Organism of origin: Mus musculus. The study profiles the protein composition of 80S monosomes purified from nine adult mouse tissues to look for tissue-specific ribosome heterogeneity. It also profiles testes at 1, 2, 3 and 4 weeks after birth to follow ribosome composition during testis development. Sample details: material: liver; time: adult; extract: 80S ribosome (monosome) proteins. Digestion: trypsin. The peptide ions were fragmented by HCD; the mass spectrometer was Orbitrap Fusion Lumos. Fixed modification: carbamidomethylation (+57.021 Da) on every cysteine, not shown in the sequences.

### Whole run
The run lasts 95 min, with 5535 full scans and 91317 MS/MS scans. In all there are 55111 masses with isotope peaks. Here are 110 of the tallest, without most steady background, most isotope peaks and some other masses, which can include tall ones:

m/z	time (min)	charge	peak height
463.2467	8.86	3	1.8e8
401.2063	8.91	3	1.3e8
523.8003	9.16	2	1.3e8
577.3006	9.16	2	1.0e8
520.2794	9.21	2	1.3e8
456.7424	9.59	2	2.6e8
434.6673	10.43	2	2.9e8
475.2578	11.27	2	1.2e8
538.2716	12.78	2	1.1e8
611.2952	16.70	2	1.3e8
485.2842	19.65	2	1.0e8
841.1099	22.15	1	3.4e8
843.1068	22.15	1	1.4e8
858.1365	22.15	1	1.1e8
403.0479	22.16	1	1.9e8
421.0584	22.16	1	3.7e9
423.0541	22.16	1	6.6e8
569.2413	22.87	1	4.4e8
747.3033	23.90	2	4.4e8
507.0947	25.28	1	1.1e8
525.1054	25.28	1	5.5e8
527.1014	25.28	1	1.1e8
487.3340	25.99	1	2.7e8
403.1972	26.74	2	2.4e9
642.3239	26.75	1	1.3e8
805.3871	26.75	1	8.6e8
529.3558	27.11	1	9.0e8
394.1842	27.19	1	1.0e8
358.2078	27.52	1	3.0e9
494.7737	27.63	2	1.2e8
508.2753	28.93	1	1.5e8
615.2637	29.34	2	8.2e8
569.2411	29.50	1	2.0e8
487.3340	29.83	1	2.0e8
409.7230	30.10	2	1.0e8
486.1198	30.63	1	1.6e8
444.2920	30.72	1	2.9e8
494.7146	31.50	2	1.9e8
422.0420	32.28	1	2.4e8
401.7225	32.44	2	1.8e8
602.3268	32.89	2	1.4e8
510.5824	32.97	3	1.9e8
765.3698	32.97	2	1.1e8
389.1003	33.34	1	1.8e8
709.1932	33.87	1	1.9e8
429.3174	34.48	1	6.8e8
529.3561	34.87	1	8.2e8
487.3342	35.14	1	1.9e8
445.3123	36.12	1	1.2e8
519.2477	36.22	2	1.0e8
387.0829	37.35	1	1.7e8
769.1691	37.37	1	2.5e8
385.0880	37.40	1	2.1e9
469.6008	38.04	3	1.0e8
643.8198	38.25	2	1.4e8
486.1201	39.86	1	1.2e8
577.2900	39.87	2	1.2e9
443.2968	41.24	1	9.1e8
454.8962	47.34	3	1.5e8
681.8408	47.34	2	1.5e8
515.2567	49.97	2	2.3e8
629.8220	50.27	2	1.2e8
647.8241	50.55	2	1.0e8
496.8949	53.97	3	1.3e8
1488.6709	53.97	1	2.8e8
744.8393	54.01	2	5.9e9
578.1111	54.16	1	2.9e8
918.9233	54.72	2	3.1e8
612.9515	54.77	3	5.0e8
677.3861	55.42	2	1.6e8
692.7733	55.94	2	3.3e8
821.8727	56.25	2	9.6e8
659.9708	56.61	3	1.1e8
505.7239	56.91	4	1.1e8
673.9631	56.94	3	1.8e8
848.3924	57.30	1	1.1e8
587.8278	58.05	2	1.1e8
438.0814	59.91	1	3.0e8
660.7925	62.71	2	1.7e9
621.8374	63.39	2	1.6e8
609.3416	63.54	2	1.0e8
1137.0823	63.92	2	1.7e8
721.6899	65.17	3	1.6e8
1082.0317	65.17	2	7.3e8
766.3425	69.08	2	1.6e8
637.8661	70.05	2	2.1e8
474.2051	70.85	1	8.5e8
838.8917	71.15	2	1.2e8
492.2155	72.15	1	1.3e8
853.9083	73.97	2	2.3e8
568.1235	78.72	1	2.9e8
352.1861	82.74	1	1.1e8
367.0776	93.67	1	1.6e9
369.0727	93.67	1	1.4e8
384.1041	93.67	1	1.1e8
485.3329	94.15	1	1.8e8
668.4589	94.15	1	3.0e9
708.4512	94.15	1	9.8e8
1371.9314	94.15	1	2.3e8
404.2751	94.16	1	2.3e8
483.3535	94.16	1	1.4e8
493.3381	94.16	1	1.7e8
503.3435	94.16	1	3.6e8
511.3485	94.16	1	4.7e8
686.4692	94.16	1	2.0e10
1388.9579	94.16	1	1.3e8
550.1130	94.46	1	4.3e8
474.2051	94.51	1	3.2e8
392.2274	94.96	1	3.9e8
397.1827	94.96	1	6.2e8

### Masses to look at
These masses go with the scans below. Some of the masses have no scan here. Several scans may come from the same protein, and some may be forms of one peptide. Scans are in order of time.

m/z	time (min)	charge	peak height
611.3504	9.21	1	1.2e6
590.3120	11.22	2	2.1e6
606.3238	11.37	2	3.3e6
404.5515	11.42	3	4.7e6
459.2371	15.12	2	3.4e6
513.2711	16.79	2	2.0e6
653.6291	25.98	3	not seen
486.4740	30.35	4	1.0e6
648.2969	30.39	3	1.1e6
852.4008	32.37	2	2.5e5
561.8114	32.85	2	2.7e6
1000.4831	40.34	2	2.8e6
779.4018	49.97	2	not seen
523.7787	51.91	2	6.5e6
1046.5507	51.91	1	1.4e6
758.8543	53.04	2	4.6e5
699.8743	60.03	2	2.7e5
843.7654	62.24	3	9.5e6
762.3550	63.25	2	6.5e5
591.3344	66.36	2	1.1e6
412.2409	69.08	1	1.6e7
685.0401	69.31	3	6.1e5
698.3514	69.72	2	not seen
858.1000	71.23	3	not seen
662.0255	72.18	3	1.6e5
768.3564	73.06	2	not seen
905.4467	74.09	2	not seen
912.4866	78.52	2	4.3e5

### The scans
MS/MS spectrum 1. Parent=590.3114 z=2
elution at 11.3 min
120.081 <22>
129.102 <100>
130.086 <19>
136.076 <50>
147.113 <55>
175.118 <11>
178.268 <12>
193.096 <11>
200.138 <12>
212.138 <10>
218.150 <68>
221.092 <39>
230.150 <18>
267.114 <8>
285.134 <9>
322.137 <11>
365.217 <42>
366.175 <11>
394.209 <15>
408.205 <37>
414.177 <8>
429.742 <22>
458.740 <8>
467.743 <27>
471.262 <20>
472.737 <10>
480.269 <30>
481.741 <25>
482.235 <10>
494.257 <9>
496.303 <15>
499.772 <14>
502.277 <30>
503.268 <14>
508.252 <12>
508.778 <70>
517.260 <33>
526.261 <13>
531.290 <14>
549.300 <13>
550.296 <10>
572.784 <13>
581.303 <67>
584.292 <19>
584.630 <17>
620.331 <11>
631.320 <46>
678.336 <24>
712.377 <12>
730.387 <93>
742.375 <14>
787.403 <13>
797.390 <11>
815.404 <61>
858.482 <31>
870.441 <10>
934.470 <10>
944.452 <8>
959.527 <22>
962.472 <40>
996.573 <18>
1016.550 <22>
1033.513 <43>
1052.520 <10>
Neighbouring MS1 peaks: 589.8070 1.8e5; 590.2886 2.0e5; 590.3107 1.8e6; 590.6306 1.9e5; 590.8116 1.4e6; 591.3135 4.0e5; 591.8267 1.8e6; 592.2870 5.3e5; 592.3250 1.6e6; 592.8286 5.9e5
Annotation: [(129.102, "y1-H2O+"), (730.387, "y6+"), (508.778, "y9++"), (218.150, "y2+"), (581.303, "prec-H2O++"), (815.404, "b7+"), (147.113, "y1+"), (136.076, "Imm-Y"), (631.320, "y5+"), (1033.513, "b9+"), (365.217, "y3+"), (962.472, "b8+"), (221.092, "b2+"), (408.205, "b7++"), (517.260, "b9++"), (858.482, "y7+"), (502.277, "y4+"), (480.269, "y8++"), (481.741, "b8++"), (429.742, "y7++"), (1016.550, "y9+"), (120.081, "Imm-F"), (959.527, "y8+"), (471.262, "y8-H2O++"), (130.086, "y1-NH3+"), (230.150, "internal-TK"), (499.772, "y9-H2O++"), (531.290, "b5-H2O+"), (549.300, "b5+"), (508.252, "b9-H2O++"), (712.377, "y6-H2O+"), (200.138, "y2-H2O+"), (797.390, "b7-H2O+"), (322.137, "b3+"), (193.096, "a2+"), (366.175, "internal-VEH"), (472.737, "b8-H2O++"), (212.138, "internal-TK-H2O"), (285.134, "internal-HF"), (944.452, "b8-H2O+"), (414.177, "internal-EHF")]
Top hit: YGTKVEHFAK
Confidence: 99%

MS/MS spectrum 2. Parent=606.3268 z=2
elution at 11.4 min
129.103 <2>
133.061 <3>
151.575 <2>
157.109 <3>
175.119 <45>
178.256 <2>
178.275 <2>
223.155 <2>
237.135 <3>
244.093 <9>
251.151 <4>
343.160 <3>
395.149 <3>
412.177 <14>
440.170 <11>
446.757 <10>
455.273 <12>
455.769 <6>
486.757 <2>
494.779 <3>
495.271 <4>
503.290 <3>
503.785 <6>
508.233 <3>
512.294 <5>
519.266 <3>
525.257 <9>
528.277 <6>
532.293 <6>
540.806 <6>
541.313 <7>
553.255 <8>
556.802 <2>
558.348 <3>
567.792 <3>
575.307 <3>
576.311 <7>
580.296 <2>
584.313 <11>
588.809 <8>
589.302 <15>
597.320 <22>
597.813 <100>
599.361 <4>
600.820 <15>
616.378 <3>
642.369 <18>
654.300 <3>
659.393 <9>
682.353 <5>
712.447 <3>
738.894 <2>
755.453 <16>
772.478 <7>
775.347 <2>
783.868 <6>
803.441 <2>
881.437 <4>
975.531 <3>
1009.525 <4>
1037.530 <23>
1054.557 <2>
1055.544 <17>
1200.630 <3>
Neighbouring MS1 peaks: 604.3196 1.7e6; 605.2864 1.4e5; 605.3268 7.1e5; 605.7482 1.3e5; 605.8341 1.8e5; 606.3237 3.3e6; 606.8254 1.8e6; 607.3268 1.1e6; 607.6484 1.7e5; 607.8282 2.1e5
Annotation: [(597.813, "prec-NH3++"), (175.119, "y1+"), (1037.530, "b9+"), (597.320, "prec-H2O++"), (642.369, "y5-NH3+"), (755.453, "y6-NH3+"), (412.177, "a4+"), (455.273, "y7++"), (440.170, "b4+"), (446.757, "y7-NH3++"), (659.393, "y5+"), (525.257, "a5+"), (553.255, "b5+"), (541.313, "y9++ iso1"), (772.478, "y6+"), (503.785, "y8-NH3++"), (540.806, "y9++"), (532.293, "y9-NH3++"), (512.294, "y8++"), (251.151, "internal-HL"), (881.437, "b8+"), (503.290, "y8-H2O++"), (519.266, "b9++"), (654.300, "b6+"), (558.348, "y4+"), (157.109, "y1-H2O+"), (223.155, "internal-HL-CO")]
Top hit: MGNHLTNLRR
Confidence: 99%

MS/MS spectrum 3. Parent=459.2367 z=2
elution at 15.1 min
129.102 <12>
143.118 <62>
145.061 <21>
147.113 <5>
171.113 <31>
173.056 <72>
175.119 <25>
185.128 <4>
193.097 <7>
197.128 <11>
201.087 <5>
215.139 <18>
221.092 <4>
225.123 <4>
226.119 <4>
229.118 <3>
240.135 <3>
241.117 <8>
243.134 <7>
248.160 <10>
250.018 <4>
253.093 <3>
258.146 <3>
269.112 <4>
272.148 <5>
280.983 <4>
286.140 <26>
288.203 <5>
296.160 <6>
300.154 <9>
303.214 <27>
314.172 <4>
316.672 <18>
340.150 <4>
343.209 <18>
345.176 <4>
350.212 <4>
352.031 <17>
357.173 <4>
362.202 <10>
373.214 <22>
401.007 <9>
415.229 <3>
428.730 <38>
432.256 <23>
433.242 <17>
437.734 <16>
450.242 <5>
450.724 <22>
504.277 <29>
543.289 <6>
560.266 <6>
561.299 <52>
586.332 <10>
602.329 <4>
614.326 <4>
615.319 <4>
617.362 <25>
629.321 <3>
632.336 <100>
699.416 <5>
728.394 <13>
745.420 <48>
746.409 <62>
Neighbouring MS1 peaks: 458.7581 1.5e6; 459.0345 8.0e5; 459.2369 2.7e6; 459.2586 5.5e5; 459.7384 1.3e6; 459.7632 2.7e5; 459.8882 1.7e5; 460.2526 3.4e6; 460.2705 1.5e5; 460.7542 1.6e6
Annotation: [(632.336, "y5+"), (173.056, "b1+"), (561.299, "y4+"), (745.420, "y6+"), (303.214, "y2+"), (286.140, "b2+"), (175.119, "y1+"), (432.256, "y3+"), (373.214, "y6++"), (450.724, "prec-NH3++"), (145.061, "a1+"), (316.672, "y5++"), (728.394, "y6-NH3+"), (296.160, "internal-LAE-H2O"), (543.289, "y4-H2O+"), (272.148, "y4-H2O++"), (201.087, "internal-AE"), (357.173, "b3+"), (185.128, "internal-LA"), (314.172, "internal-LAE"), (614.326, "y5-H2O+"), (258.146, "a2+"), (415.229, "y3-NH3+")]
Top hit: [Carbamyl]-ELAEEKR
Confidence: 90%

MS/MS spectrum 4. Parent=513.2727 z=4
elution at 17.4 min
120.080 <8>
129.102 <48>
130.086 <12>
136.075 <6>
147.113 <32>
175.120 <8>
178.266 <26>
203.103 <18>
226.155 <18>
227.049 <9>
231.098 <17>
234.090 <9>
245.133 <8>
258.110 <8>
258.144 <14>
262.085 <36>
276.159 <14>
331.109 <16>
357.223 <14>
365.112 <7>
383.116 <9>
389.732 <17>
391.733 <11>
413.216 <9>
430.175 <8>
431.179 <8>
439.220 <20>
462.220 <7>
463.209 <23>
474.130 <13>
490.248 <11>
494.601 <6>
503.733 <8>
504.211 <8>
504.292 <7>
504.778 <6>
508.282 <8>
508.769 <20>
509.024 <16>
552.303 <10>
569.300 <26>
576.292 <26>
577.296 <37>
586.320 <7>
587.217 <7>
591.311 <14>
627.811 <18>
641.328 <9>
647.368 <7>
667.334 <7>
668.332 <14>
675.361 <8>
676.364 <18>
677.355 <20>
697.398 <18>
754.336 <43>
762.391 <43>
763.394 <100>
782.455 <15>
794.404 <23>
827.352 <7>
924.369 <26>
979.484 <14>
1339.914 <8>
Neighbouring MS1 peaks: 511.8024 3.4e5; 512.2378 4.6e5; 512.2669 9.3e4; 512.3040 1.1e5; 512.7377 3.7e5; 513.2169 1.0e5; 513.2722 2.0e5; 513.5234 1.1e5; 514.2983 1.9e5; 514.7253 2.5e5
Annotation: [(129.102, "y1-H2O+"), (754.336, "y6+"), (147.113, "y1+"), (569.300, "b5+"), (677.355, "y11++"), (508.769, "prec-H2O++++"), (697.398, "b6+"), (627.811, "y10++"), (389.732, "b7-H2O++"), (509.024, "prec-NH3++++"), (276.159, "y2+"), (668.332, "y11-H2O++"), (258.144, "y2-H2O+"), (357.223, "b3+"), (979.484, "y8+"), (130.086, "y1-NH3+"), (490.248, "y8++"), (413.216, "y3+"), (508.282, "b13+++"), (120.080, "Imm-F"), (494.601, "y12+++")]
Top hit: SRIPDKVFQPKPEDHEK
Confidence: 99%
Probably co-isolated: TCSVIACGR, 2+, precursor 512.24. Ions: y1+ 175.120, b2+ 262.085, y4+ 463.209, y5+ 576.292, y6+ 675.361, y7+ 762.391

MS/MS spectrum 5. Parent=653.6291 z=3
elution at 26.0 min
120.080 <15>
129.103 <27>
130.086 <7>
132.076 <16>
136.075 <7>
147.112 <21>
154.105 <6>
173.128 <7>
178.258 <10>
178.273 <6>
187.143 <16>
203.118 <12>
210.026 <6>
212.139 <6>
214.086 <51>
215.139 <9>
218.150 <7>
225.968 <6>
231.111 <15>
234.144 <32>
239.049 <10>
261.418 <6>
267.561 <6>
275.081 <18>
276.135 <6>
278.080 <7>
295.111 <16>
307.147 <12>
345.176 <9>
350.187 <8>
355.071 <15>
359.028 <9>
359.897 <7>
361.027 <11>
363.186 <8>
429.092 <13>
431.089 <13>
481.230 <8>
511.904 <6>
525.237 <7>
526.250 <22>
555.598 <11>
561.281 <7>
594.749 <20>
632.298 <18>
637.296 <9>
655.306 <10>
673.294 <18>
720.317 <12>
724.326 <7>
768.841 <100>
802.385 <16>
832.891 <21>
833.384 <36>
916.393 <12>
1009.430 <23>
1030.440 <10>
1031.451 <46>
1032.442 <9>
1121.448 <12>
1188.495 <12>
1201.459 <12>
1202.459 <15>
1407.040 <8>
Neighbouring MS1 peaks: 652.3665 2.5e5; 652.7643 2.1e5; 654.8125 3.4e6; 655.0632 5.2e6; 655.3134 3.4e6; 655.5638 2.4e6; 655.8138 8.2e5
Annotation: [(768.841, "y14++"), (129.103, "y1-H2O+"), (147.112, "y1+"), (832.891, "y15++"), (632.298, "prec-CH4SO+++"), (295.111, "b2+"), (231.111, "b2-CH4SO+"), (120.080, "Imm-F"), (720.317, "y13++"), (555.598, "y15+++"), (561.281, "y5+"), (724.326, "y6+"), (136.075, "Imm-Y"), (218.150, "y2+"), (130.086, "y1-NH3+")]
Top hit: FM[Oxidation]KPGGENSRDYPDMAK
Confidence: 90%

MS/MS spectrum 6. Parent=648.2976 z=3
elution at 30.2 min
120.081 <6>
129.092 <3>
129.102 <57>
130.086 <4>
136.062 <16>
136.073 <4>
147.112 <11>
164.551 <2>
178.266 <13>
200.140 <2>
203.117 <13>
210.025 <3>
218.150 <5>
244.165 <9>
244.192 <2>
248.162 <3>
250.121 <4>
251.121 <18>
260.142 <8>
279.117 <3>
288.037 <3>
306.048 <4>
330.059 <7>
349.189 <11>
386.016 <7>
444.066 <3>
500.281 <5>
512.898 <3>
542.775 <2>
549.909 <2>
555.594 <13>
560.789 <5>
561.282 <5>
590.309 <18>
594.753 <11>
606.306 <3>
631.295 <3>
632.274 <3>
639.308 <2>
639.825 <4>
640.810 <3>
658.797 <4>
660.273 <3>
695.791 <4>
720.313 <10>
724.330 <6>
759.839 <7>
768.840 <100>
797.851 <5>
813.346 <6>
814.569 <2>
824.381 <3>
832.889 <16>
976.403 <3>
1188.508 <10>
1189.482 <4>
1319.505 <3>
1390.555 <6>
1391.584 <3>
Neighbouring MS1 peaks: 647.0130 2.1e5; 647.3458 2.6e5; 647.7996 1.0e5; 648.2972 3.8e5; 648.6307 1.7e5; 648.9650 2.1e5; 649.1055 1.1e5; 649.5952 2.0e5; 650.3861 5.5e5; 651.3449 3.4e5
Compared with scan 5, this peptide measures about 15.99 Da lighter. Recurring here: scan 5's y1+, y2+, y6+, y13++, y14++, y15++ and y15+++. Shifted by that mass: that scan's b2+ to 279.117.
Annotation: [(768.840, "y14++"), (129.102, "y1-H2O+"), (251.121, "a2+"), (832.889, "y15++"), (555.594, "y15+++"), (147.112, "y1+"), (349.189, "y3+"), (720.313, "y13++"), (260.142, "internal-MK"), (759.839, "y14-H2O++"), (724.330, "y6+"), (120.081, "Imm-F"), (561.282, "b5+"), (797.851, "b14++"), (218.150, "y2+"), (130.086, "y1-NH3+"), (136.073, "Imm-Y"), (824.381, "y15-NH3++"), (279.117, "b2+"), (512.898, "y14+++"), (200.140, "y2-H2O+")]
Top hit: FMKPGGENSRDYPDMAK
Confidence: 99%

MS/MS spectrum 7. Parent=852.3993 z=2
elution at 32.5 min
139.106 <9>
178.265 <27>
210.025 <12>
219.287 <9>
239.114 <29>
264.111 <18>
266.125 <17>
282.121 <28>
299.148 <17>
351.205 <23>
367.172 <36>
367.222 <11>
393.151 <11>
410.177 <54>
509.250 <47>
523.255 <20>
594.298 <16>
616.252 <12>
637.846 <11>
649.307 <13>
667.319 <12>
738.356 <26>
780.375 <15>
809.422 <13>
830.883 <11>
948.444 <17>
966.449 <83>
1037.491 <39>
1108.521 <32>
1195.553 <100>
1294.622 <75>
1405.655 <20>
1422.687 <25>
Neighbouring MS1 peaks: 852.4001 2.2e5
Annotation: [(1195.553, "y13+"), (966.449, "y10+"), (1294.622, "y14+"), (410.177, "b3+"), (509.250, "b4+"), (1037.491, "y11+"), (1108.521, "y12+"), (282.121, "b2+"), (738.356, "b7+"), (1422.687, "y15+"), (351.205, "y3+"), (523.255, "y5+"), (1405.655, "y15-NH3+"), (264.111, "b2-H2O+"), (266.125, "internal-HQ"), (948.444, "y10-H2O+"), (594.298, "y6+"), (780.375, "y16++"), (649.307, "b6-H2O+"), (667.319, "b6+"), (393.151, "b3-NH3+")]
Top hit: [Carbamyl]-THQVSAAPTSSAGDGFK
Confidence: 90%

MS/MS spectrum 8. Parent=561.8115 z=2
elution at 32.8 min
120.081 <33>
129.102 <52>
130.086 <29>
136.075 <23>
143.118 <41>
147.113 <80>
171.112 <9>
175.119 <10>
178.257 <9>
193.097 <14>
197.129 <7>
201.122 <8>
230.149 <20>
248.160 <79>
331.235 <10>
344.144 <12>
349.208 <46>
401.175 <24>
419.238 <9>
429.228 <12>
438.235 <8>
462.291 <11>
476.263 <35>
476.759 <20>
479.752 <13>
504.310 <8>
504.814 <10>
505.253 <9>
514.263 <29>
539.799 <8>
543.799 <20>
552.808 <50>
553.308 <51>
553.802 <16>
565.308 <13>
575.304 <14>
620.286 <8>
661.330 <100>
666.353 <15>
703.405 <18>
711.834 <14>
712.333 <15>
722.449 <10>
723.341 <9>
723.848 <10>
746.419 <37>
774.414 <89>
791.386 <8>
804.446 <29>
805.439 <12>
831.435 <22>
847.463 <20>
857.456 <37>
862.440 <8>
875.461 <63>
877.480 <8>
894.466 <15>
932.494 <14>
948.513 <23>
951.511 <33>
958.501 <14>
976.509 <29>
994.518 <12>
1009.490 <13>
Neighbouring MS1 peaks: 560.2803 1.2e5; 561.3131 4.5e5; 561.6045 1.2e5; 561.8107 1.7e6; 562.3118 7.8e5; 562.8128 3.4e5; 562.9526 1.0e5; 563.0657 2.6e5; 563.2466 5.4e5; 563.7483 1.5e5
Annotation: [(661.330, "b5+"), (774.414, "b6+"), (147.113, "y1+"), (248.160, "y2+"), (875.461, "b7+"), (129.102, "y1-H2O+"), (553.308, "prec-H2O++ iso1"), (552.808, "prec-H2O++"), (349.208, "y3+"), (746.419, "a6+"), (857.456, "b7-H2O+"), (120.081, "Imm-F"), (976.509, "b8+"), (514.263, "b4+"), (130.086, "y1-NH3+"), (401.175, "b3+"), (948.513, "a8+"), (847.463, "a7+"), (230.149, "y2-H2O+"), (958.501, "b8-H2O+"), (479.752, "b8-H2O++"), (429.228, "b7-H2O++"), (462.291, "y4+"), (722.449, "y6+"), (419.238, "y7++"), (438.235, "b7++")]
Top hit: REDLFITTK
Confidence: 70%
Other possibilities: REDIFLTTK (prob. 25%)
The sequence fits with Ile and with Leu.
Probably co-isolated: GIFTKEDALK, 2+, precursor 561.31. Ions: b2+ 171.112, y3+ 331.235, y5+ 575.304, y7+ 804.446, y8+ 951.511

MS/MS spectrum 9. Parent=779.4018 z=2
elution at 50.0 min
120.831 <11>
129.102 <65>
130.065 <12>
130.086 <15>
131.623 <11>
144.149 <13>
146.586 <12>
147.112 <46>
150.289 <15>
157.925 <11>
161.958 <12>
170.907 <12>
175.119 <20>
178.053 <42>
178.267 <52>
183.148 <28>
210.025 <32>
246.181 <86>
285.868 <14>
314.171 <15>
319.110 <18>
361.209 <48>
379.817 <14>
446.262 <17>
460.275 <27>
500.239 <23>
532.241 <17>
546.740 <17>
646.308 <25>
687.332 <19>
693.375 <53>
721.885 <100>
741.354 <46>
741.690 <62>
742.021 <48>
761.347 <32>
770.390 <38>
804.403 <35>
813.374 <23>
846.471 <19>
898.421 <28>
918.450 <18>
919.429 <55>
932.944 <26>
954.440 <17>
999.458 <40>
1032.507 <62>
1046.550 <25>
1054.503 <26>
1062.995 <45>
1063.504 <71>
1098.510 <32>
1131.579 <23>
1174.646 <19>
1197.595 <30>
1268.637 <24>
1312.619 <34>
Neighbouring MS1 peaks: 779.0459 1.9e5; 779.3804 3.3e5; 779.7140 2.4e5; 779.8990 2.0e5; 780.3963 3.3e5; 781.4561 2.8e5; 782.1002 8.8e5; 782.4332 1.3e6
Annotation: [(721.885, "y14++"), (246.181, "y2+"), (129.102, "y1-H2O+"), (693.375, "y13++"), (361.209, "y3+"), (147.112, "y1+"), (999.458, "b10+"), (770.390, "prec-H2O++"), (1312.619, "b13+"), (1098.510, "b11+"), (1197.595, "b12+"), (460.275, "y4+"), (1046.550, "y9+"), (813.374, "b9+"), (1174.646, "y10+"), (846.471, "y7+"), (314.171, "internal-VVD"), (130.086, "y1-NH3+")]
Top hit: DGPGGKEATWVVDVK
Confidence: 90%

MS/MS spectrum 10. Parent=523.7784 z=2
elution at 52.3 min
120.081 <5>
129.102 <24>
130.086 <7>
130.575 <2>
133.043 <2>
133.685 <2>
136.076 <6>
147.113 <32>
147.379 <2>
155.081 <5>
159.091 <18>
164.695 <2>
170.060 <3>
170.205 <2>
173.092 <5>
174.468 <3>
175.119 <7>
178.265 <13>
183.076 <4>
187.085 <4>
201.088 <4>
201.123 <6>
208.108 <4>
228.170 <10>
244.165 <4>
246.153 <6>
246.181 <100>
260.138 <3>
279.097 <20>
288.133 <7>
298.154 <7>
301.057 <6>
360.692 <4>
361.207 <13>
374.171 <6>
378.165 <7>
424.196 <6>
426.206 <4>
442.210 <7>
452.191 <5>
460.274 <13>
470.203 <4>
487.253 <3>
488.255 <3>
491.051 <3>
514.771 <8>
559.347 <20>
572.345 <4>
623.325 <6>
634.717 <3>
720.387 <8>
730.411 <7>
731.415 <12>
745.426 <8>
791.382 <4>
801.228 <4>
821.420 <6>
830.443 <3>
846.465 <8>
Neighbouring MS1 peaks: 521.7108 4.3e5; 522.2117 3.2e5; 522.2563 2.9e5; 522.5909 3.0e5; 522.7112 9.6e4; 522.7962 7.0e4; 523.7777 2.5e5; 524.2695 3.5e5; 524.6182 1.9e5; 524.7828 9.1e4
Relative to scan 9, the neutral mass is about 511.25 Da lighter. Recurring here: scan 9's y1+, y2+, y3+, y4+ and y7+.
Annotation: [(246.181, "y2+"), (147.113, "y1+"), (129.102, "y1-H2O+"), (559.347, "y5+"), (159.091, "Imm-W"), (361.207, "y3+"), (460.274, "y4+"), (228.170, "y2-H2O+"), (846.465, "y7+"), (745.426, "y6+"), (514.771, "prec-H2O++"), (130.086, "y1-NH3+"), (288.133, "internal-TW"), (173.092, "a2+"), (470.203, "b4-H2O+"), (201.088, "b2+"), (183.076, "b2-H2O+"), (260.138, "internal-TW-CO")]
Top hit: EATWVVDVK
Confidence: 99%

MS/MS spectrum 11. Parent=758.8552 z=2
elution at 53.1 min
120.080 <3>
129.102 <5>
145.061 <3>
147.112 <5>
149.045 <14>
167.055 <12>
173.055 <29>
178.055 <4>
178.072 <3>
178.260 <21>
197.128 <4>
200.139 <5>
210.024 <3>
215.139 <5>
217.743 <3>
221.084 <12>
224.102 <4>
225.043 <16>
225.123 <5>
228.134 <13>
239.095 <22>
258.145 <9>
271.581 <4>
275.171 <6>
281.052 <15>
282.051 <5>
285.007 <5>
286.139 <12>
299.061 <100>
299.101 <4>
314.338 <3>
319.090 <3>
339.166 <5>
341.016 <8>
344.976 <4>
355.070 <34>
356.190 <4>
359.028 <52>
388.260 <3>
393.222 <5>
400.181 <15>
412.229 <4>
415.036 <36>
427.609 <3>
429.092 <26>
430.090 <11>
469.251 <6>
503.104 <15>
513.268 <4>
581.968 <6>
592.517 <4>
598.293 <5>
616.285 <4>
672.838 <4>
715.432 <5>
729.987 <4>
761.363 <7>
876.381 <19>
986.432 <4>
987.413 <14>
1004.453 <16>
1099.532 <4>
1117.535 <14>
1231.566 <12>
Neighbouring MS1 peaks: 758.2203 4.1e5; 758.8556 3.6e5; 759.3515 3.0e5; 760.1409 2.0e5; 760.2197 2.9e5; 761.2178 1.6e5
Annotation: [(173.055, "b1+"), (876.381, "y7+"), (1004.453, "y8+"), (400.181, "b3+"), (987.413, "y8-NH3+"), (1117.535, "y9+"), (1231.566, "y10+"), (286.139, "b2+"), (258.145, "a2+"), (761.363, "y6+"), (469.251, "y4+"), (275.171, "y2+"), (598.293, "y5+"), (129.102, "y1-H2O+"), (147.112, "y1+"), (513.268, "b4+"), (672.838, "y11++"), (616.285, "y10++"), (986.432, "y8-H2O+"), (412.229, "y3+"), (356.190, "internal-NLQ"), (145.061, "a1+")]
Top hit: [Carbamyl]-EINLQDYEGHQK
Confidence: 90%

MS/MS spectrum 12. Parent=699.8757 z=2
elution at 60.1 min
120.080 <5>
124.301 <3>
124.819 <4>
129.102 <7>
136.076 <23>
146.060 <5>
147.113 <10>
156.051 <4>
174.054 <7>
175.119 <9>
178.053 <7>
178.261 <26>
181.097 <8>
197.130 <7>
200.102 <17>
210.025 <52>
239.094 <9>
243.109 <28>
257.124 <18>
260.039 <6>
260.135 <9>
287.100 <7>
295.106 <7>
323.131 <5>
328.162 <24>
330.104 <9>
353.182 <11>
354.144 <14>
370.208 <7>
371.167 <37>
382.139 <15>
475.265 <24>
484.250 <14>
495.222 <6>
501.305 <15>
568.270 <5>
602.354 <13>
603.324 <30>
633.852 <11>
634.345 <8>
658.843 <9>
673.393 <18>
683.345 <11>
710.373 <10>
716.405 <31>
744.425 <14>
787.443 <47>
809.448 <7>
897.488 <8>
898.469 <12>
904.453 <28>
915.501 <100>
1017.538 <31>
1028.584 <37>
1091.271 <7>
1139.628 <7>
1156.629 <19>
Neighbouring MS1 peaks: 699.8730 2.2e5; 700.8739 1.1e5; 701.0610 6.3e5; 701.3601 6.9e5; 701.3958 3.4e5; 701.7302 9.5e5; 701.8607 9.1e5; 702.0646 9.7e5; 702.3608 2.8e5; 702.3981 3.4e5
Annotation: [(915.501, "y8+"), (787.443, "y7+"), (1028.584, "y9+"), (371.167, "b3+"), (716.405, "y6+"), (603.324, "y5+"), (243.109, "b2+"), (475.265, "y4+"), (257.124, "internal-QQ"), (200.102, "internal-QA"), (354.144, "b3-NH3+"), (484.250, "b4+"), (898.469, "y8-NH3+"), (683.345, "b6+"), (633.852, "y11-H2O++"), (175.119, "y1+"), (634.345, "y11-NH3++"), (897.488, "y8-H2O+"), (370.208, "internal-QQI")]
Top hit: [Carbamyl]-AQQIQALQSNVR
Confidence: 85%

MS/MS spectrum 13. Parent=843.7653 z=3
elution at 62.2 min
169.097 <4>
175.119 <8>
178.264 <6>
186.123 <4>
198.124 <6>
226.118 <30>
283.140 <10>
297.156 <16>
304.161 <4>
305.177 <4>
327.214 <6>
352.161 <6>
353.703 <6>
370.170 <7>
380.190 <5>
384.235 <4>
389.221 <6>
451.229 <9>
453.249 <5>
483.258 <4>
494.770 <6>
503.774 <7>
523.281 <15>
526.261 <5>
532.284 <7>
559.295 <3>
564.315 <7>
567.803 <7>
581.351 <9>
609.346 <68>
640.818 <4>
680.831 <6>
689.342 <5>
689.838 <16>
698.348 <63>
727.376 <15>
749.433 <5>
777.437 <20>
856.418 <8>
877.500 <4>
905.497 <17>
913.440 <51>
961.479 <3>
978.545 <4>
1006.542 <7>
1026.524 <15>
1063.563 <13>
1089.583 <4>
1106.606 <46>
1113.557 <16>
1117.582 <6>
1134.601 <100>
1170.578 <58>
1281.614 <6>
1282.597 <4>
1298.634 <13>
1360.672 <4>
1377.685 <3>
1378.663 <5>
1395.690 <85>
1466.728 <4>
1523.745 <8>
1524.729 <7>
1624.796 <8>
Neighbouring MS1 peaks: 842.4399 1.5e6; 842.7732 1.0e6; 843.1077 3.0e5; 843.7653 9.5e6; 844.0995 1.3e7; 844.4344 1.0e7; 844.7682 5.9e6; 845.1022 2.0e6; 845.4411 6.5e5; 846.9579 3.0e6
Annotation: [(1134.601, "b12+"), (1395.690, "y12+"), (609.346, "b6+"), (698.348, "y12++"), (1170.578, "y10+"), (913.440, "y7+"), (1106.606, "a12+"), (226.118, "y3++"), (777.437, "b8+"), (905.497, "b9+"), (297.156, "internal-QPA"), (689.838, "y12-NH3++"), (1113.557, "y9+"), (1026.524, "y8+"), (727.376, "y5+"), (523.281, "b11-H2O++"), (1063.563, "b11+"), (1298.634, "y11+"), (283.140, "internal-GPQ"), (451.229, "y3+"), (581.351, "a6+"), (1523.745, "y14+"), (1624.796, "y15+"), (856.418, "y6+"), (175.119, "y1+"), (503.774, "b10++"), (1006.542, "b10+"), (567.803, "b12++"), (370.170, "internal-PQGS"), (564.315, "y4+"), (532.284, "b11++"), (353.703, "b7++"), (327.214, "b3+"), (1281.614, "y11-NH3+"), (494.770, "b10-H2O++"), (389.221, "b8++"), (1117.582, "b12-NH3+"), (453.249, "b9++"), (689.342, "y12-H2O++"), (1378.663, "y12-NH3+"), (526.261, "internal-PAQTGA"), (380.190, "internal-GPQP"), (305.177, "b6++"), (1466.728, "y13+"), (169.097, "internal-PA"), (978.545, "a10+"), (483.258, "internal-PQGSL"), (304.161, "y2+"), (640.818, "y11-H2O++"), (384.235, "b4+"), (877.500, "a9+"), (1377.685, "y12-H2O+"), (559.295, "b12-NH3++")]
Top hit: RVAGPQPAQTGAPQGSLGEYLFER
Confidence: 99%

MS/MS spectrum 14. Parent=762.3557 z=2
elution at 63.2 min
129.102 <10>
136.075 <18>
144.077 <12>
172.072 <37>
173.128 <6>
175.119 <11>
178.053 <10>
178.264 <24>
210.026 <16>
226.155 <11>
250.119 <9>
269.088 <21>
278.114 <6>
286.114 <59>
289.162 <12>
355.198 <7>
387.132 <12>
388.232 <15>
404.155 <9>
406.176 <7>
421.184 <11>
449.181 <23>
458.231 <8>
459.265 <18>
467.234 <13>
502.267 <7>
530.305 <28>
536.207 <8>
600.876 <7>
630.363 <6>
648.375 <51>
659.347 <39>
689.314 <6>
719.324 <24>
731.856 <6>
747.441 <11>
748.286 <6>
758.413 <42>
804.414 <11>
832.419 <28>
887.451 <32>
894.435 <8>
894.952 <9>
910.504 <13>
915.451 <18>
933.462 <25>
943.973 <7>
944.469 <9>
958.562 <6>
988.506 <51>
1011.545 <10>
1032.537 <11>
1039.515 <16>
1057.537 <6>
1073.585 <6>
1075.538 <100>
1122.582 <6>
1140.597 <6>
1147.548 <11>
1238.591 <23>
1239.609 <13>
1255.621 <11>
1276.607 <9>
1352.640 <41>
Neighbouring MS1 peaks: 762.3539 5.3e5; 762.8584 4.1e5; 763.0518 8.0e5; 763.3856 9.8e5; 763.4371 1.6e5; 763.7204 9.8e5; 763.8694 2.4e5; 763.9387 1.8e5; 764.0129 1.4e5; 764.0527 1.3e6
Annotation: [(1075.538, "y10+"), (286.114, "b2+"), (988.506, "y9+"), (758.413, "y7+"), (1352.640, "y12+"), (659.347, "y6+"), (172.072, "b1+"), (887.451, "y8+"), (530.305, "y5+"), (1238.591, "y11+"), (449.181, "b3+"), (269.088, "b2-NH3+"), (136.075, "Imm-Y"), (459.265, "y4+"), (388.232, "y3+"), (144.077, "a1+"), (289.162, "y2+"), (421.184, "a3+"), (175.119, "y1+"), (250.119, "internal-NY-CO"), (536.207, "b4+"), (278.114, "internal-NY"), (1057.537, "y10-H2O+"), (748.286, "b6-H2O+")]
Top hit: [Carbamyl]-QNYSTEVEAAVNR
Confidence: 90%

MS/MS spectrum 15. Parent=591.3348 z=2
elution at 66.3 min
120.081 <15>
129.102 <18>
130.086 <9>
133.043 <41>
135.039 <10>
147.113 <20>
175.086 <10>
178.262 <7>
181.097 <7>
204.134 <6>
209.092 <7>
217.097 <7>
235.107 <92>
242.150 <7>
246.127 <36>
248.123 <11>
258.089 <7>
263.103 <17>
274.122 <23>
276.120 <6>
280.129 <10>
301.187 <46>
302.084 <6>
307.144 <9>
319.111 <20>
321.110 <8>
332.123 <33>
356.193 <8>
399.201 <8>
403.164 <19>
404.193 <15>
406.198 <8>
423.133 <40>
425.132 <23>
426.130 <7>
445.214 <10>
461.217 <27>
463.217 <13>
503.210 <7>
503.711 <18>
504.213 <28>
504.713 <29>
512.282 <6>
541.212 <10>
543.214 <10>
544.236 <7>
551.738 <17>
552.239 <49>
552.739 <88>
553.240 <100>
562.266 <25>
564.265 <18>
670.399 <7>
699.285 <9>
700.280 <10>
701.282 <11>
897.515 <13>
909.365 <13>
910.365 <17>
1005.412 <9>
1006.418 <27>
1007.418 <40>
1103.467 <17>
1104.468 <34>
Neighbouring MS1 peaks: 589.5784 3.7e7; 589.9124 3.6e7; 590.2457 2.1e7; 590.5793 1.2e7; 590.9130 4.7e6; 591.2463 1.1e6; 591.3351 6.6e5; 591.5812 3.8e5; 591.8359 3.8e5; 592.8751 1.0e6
Annotation: [(301.187, "y3+"), (147.113, "y1+"), (129.102, "a1+"), (897.515, "y8+"), (130.086, "y1-NH3+"), (399.201, "b3+"), (204.134, "y2+"), (512.282, "b4+")]
Top hit: [Carbamyl]-LQNLQLQPGK
Confidence: 40%

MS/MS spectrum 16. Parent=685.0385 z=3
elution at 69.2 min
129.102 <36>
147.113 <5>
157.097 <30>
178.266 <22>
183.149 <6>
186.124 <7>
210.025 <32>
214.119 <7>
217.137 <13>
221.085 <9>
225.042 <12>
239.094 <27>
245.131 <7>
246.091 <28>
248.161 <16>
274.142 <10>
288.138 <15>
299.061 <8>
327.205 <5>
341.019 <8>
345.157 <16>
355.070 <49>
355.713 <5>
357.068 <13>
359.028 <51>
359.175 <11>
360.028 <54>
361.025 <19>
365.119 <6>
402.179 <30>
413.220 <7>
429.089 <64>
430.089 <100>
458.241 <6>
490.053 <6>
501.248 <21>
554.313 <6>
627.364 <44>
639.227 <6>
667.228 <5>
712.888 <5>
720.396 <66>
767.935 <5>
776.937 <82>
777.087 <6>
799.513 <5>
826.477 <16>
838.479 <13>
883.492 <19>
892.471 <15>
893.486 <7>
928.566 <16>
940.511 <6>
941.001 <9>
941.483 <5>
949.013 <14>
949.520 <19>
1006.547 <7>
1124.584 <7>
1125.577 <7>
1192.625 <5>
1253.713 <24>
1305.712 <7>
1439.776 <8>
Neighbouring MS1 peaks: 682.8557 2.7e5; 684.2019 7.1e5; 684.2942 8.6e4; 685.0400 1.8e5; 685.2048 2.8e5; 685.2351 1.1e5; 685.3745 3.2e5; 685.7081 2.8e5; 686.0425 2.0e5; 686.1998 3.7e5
Annotation: [(776.937, "y14++"), (720.396, "y13++"), (627.364, "y11++"), (129.102, "a1+"), (402.179, "b3+"), (157.097, "b1+"), (1253.713, "y11+"), (501.248, "b4+"), (883.492, "y16++"), (949.520, "y17++ iso1"), (345.157, "internal-MNV"), (248.161, "y2+"), (826.477, "y15++"), (288.138, "b2+"), (949.013, "y17++"), (1439.776, "y13+"), (458.241, "internal-MNVI"), (327.205, "internal-NVI"), (799.513, "y7+"), (147.113, "y1+"), (767.935, "y14-H2O++")]
Top hit: [Carbamyl]-IMNVIGEPIDERGPIKTK
Confidence: 85%

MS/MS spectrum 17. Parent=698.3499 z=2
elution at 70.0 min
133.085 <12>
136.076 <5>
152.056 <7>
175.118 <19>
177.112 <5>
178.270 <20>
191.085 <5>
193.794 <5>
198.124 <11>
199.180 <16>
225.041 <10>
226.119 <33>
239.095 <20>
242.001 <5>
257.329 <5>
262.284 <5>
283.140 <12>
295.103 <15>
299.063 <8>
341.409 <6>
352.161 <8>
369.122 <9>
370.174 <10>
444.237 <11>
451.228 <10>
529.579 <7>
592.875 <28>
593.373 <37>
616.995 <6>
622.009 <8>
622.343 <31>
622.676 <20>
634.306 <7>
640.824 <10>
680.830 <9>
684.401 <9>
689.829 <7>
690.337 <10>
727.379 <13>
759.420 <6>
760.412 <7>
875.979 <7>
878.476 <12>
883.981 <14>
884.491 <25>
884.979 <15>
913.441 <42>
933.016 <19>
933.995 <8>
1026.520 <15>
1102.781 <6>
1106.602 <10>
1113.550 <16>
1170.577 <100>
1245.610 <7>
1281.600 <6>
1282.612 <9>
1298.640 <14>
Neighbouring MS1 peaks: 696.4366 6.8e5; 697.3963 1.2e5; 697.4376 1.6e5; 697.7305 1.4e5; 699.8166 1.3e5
Against scan 13, this peptide measures about 1133.59 Da lighter. The peaks in common include that scan's y1+, y3+, y5+, y7+, y8+, y9+, y10+ and y11+.
Annotation: [(1170.577, "y10+"), (913.441, "y7+"), (226.119, "b2+"), (175.118, "y1+"), (1113.550, "y9+"), (1026.520, "y8+"), (1298.640, "y11+"), (727.379, "y5+"), (283.140, "b3+"), (198.124, "a2+"), (370.174, "b4+"), (640.824, "y11-H2O++"), (451.228, "y3+"), (690.337, "prec-NH3++ iso1"), (1282.612, "y11-NH3+ iso1"), (352.161, "b4-H2O+"), (689.829, "prec-NH3++"), (1281.600, "y11-NH3+"), (136.076, "Imm-Y")]
Top hit: PQGSLGEYLFER
Confidence: 99%

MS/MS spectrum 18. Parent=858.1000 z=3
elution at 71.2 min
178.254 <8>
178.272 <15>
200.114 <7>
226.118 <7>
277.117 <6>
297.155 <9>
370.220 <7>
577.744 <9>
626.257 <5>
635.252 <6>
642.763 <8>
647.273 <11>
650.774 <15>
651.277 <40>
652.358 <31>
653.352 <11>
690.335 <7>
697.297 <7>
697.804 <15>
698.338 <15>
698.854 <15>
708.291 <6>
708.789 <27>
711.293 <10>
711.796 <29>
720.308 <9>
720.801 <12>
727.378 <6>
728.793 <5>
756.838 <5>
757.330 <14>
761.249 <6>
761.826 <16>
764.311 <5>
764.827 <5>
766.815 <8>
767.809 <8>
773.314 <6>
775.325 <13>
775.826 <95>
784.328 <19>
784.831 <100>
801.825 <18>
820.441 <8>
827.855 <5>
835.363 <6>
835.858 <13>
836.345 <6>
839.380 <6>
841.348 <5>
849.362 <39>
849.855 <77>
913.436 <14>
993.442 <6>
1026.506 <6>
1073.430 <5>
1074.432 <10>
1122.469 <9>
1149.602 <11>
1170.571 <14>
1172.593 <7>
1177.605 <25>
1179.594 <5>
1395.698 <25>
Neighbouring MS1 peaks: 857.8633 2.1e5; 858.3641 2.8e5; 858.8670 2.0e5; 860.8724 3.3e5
Annotation: [(652.358, "b6+"), (1177.605, "b12+"), (1395.698, "y12+"), (698.338, "y12++"), (1170.571, "y10+"), (913.436, "y7+"), (820.441, "b8+"), (226.118, "y3++"), (370.220, "b3+"), (200.114, "b1+"), (727.378, "y5+"), (1026.506, "y8+"), (839.380, "y6-NH3+")]
Top hit: [Carbamyl]-RVAGPQPAQTGAPQGSLGEYLFER
Confidence: 35%

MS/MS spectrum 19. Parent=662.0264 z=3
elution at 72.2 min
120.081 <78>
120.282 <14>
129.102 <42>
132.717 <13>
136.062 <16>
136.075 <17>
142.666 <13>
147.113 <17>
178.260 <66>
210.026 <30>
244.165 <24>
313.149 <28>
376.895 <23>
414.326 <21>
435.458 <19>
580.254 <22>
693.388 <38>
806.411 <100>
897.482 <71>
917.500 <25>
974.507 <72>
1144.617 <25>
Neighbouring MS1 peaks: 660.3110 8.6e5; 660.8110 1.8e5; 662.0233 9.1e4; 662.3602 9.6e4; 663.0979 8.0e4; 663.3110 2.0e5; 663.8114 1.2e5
Annotation: [(806.411, "b7+"), (120.081, "Imm-F"), (974.507, "b9+"), (897.482, "y8+"), (129.102, "a1+"), (693.388, "y6+"), (1144.617, "b11+"), (244.165, "y2+"), (580.254, "b5+"), (136.075, "Imm-Y"), (147.113, "y1+")]
Top hit: [Carbamyl]-LNDGHLIPALGFGTYKPK
Confidence: 40%

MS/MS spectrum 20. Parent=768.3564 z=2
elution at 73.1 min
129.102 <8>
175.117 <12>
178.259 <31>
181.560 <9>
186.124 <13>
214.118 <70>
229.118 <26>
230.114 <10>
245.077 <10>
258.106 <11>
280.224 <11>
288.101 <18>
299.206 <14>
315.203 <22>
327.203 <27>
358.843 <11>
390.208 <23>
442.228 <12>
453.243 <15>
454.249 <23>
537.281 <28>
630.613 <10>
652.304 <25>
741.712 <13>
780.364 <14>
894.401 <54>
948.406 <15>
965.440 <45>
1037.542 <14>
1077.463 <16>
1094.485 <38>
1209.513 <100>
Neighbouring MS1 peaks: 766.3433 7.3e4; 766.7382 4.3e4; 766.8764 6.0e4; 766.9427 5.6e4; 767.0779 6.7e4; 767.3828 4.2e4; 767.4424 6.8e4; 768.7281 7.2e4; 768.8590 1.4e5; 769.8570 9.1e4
Annotation: [(1209.513, "y10+"), (214.118, "b2+"), (894.401, "y7+"), (965.440, "y8+"), (1094.485, "y9+"), (537.281, "y4+"), (327.203, "b3+"), (229.118, "internal-ID"), (652.304, "y5+"), (390.208, "y3+"), (1077.463, "y9-NH3+"), (948.406, "y8-NH3+"), (780.364, "y6+"), (299.206, "a3+"), (186.124, "a2+"), (442.228, "b4+"), (175.117, "y1+"), (245.077, "internal-DE")]
Top hit: [Carbamyl]-GLIDEANQDFTNR
Confidence: 85%

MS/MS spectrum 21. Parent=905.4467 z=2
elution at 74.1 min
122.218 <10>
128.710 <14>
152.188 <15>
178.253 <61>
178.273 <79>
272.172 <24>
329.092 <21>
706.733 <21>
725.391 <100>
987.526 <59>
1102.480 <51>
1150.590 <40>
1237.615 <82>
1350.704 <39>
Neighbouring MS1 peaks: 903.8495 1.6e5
Annotation: [(725.391, "y6+"), (1237.615, "y10+"), (987.526, "y8+"), (1150.590, "y9+"), (1350.704, "y11+"), (272.172, "y2+"), (329.092, "b3-H2O+")]
Top hit: ECGLLSYYVPQVEPR
Confidence: 90%

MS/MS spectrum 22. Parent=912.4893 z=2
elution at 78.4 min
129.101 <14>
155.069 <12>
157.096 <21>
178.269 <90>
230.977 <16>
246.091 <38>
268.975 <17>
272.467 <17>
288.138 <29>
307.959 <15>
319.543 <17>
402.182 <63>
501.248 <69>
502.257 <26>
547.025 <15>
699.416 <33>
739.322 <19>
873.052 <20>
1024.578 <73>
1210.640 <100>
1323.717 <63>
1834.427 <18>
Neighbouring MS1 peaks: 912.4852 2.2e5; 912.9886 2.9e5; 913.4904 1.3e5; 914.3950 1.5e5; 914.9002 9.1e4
Annotation: [(1210.640, "y11+"), (1024.578, "y9+"), (501.248, "b4+"), (402.182, "b3+"), (1323.717, "y12+"), (246.091, "internal-MN"), (699.416, "y6+"), (288.138, "b2+"), (157.096, "b1+"), (129.101, "a1+")]
Top hit: [Carbamyl]-IMNVIGEPIDERGPIK
Confidence: 40%

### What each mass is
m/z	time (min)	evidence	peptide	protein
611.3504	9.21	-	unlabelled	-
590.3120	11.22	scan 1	YGTKVEHFAK	Scp2
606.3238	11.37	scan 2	MGNHLTNLRR	Ftl1
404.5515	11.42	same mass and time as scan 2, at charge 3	MGNHLTNLRR	Ftl1
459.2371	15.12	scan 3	[Carbamyl]-ELAEEKR	Ftl1 (or a close relative)
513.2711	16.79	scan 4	SRIPDKVFQPKPEDHEK	Mrpl30
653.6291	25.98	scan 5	FM[Oxidation]KPGGENSRDYPDMAK	Scp2
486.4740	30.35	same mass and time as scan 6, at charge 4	FMKPGGENSRDYPDMAK	Scp2
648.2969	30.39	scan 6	FMKPGGENSRDYPDMAK	Scp2
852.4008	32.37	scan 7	[Carbamyl]-THQVSAAPTSSAGDGFK	Scp2
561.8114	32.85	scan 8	REDLFITTK (I or L uncertain)	Akr1c13
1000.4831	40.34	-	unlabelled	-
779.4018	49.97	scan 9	DGPGGKEATWVVDVK	Scp2
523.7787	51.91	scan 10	EATWVVDVK	Scp2
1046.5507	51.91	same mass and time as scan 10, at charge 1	EATWVVDVK	Scp2
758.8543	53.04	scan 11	[Carbamyl]-EINLQDYEGHQK	Fga
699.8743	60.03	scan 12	[Carbamyl]-AQQIQALQSNVR	Fga
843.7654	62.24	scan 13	RVAGPQPAQTGAPQGSLGEYLFER	Ftl1
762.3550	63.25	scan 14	[Carbamyl]-QNYSTEVEAAVNR	Ftl1
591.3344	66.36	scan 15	[Carbamyl]-LQNLQLQPGK (only a guess)	Scp2, if the peptide is right
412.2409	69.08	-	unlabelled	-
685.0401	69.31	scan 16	[Carbamyl]-IMNVIGEPIDERGPIKTK	Atp5f1b
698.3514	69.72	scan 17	PQGSLGEYLFER	Ftl1
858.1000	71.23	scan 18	[Carbamyl]-RVAGPQPAQTGAPQGSLGEYLFER (only a guess)	Ftl1, if the peptide is right
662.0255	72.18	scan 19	[Carbamyl]-LNDGHLIPALGFGTYKPK (only a guess)	Akr1c13, if the peptide is right
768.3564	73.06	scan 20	[Carbamyl]-GLIDEANQDFTNR	Fga
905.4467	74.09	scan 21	ECGLLSYYVPQVEPR	Mrps18b
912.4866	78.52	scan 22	[Carbamyl]-IMNVIGEPIDERGPIK (only a guess)	Atp5f1b, if the peptide is right

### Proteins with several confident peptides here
- Scans 1, 5, 6, 7, 9 and 10: 5 peptides of Sterol carrier protein 2 (Scp2, P32020). These scans cover residues 24-40, 174-183, 416-432 and 465-479 of its 547 residues. Scan 15 may belong here too.
- Scans 2, 3, 13, 14 and 17: 5 peptides of Ferritin light chain 1 (Ftl1, P29391). These scans cover residues 7-19, 54-60 and 145-177 of its 183 residues. 1 of the peptides could also come from a close relative. Scan 18 may belong here too.
- Scans 11, 12 and 20: 3 peptides of Fibrinogen alpha chain (Fga, E9PV24). These scans cover residues 73-85, 150-161 and 192-203 of its 789 residues.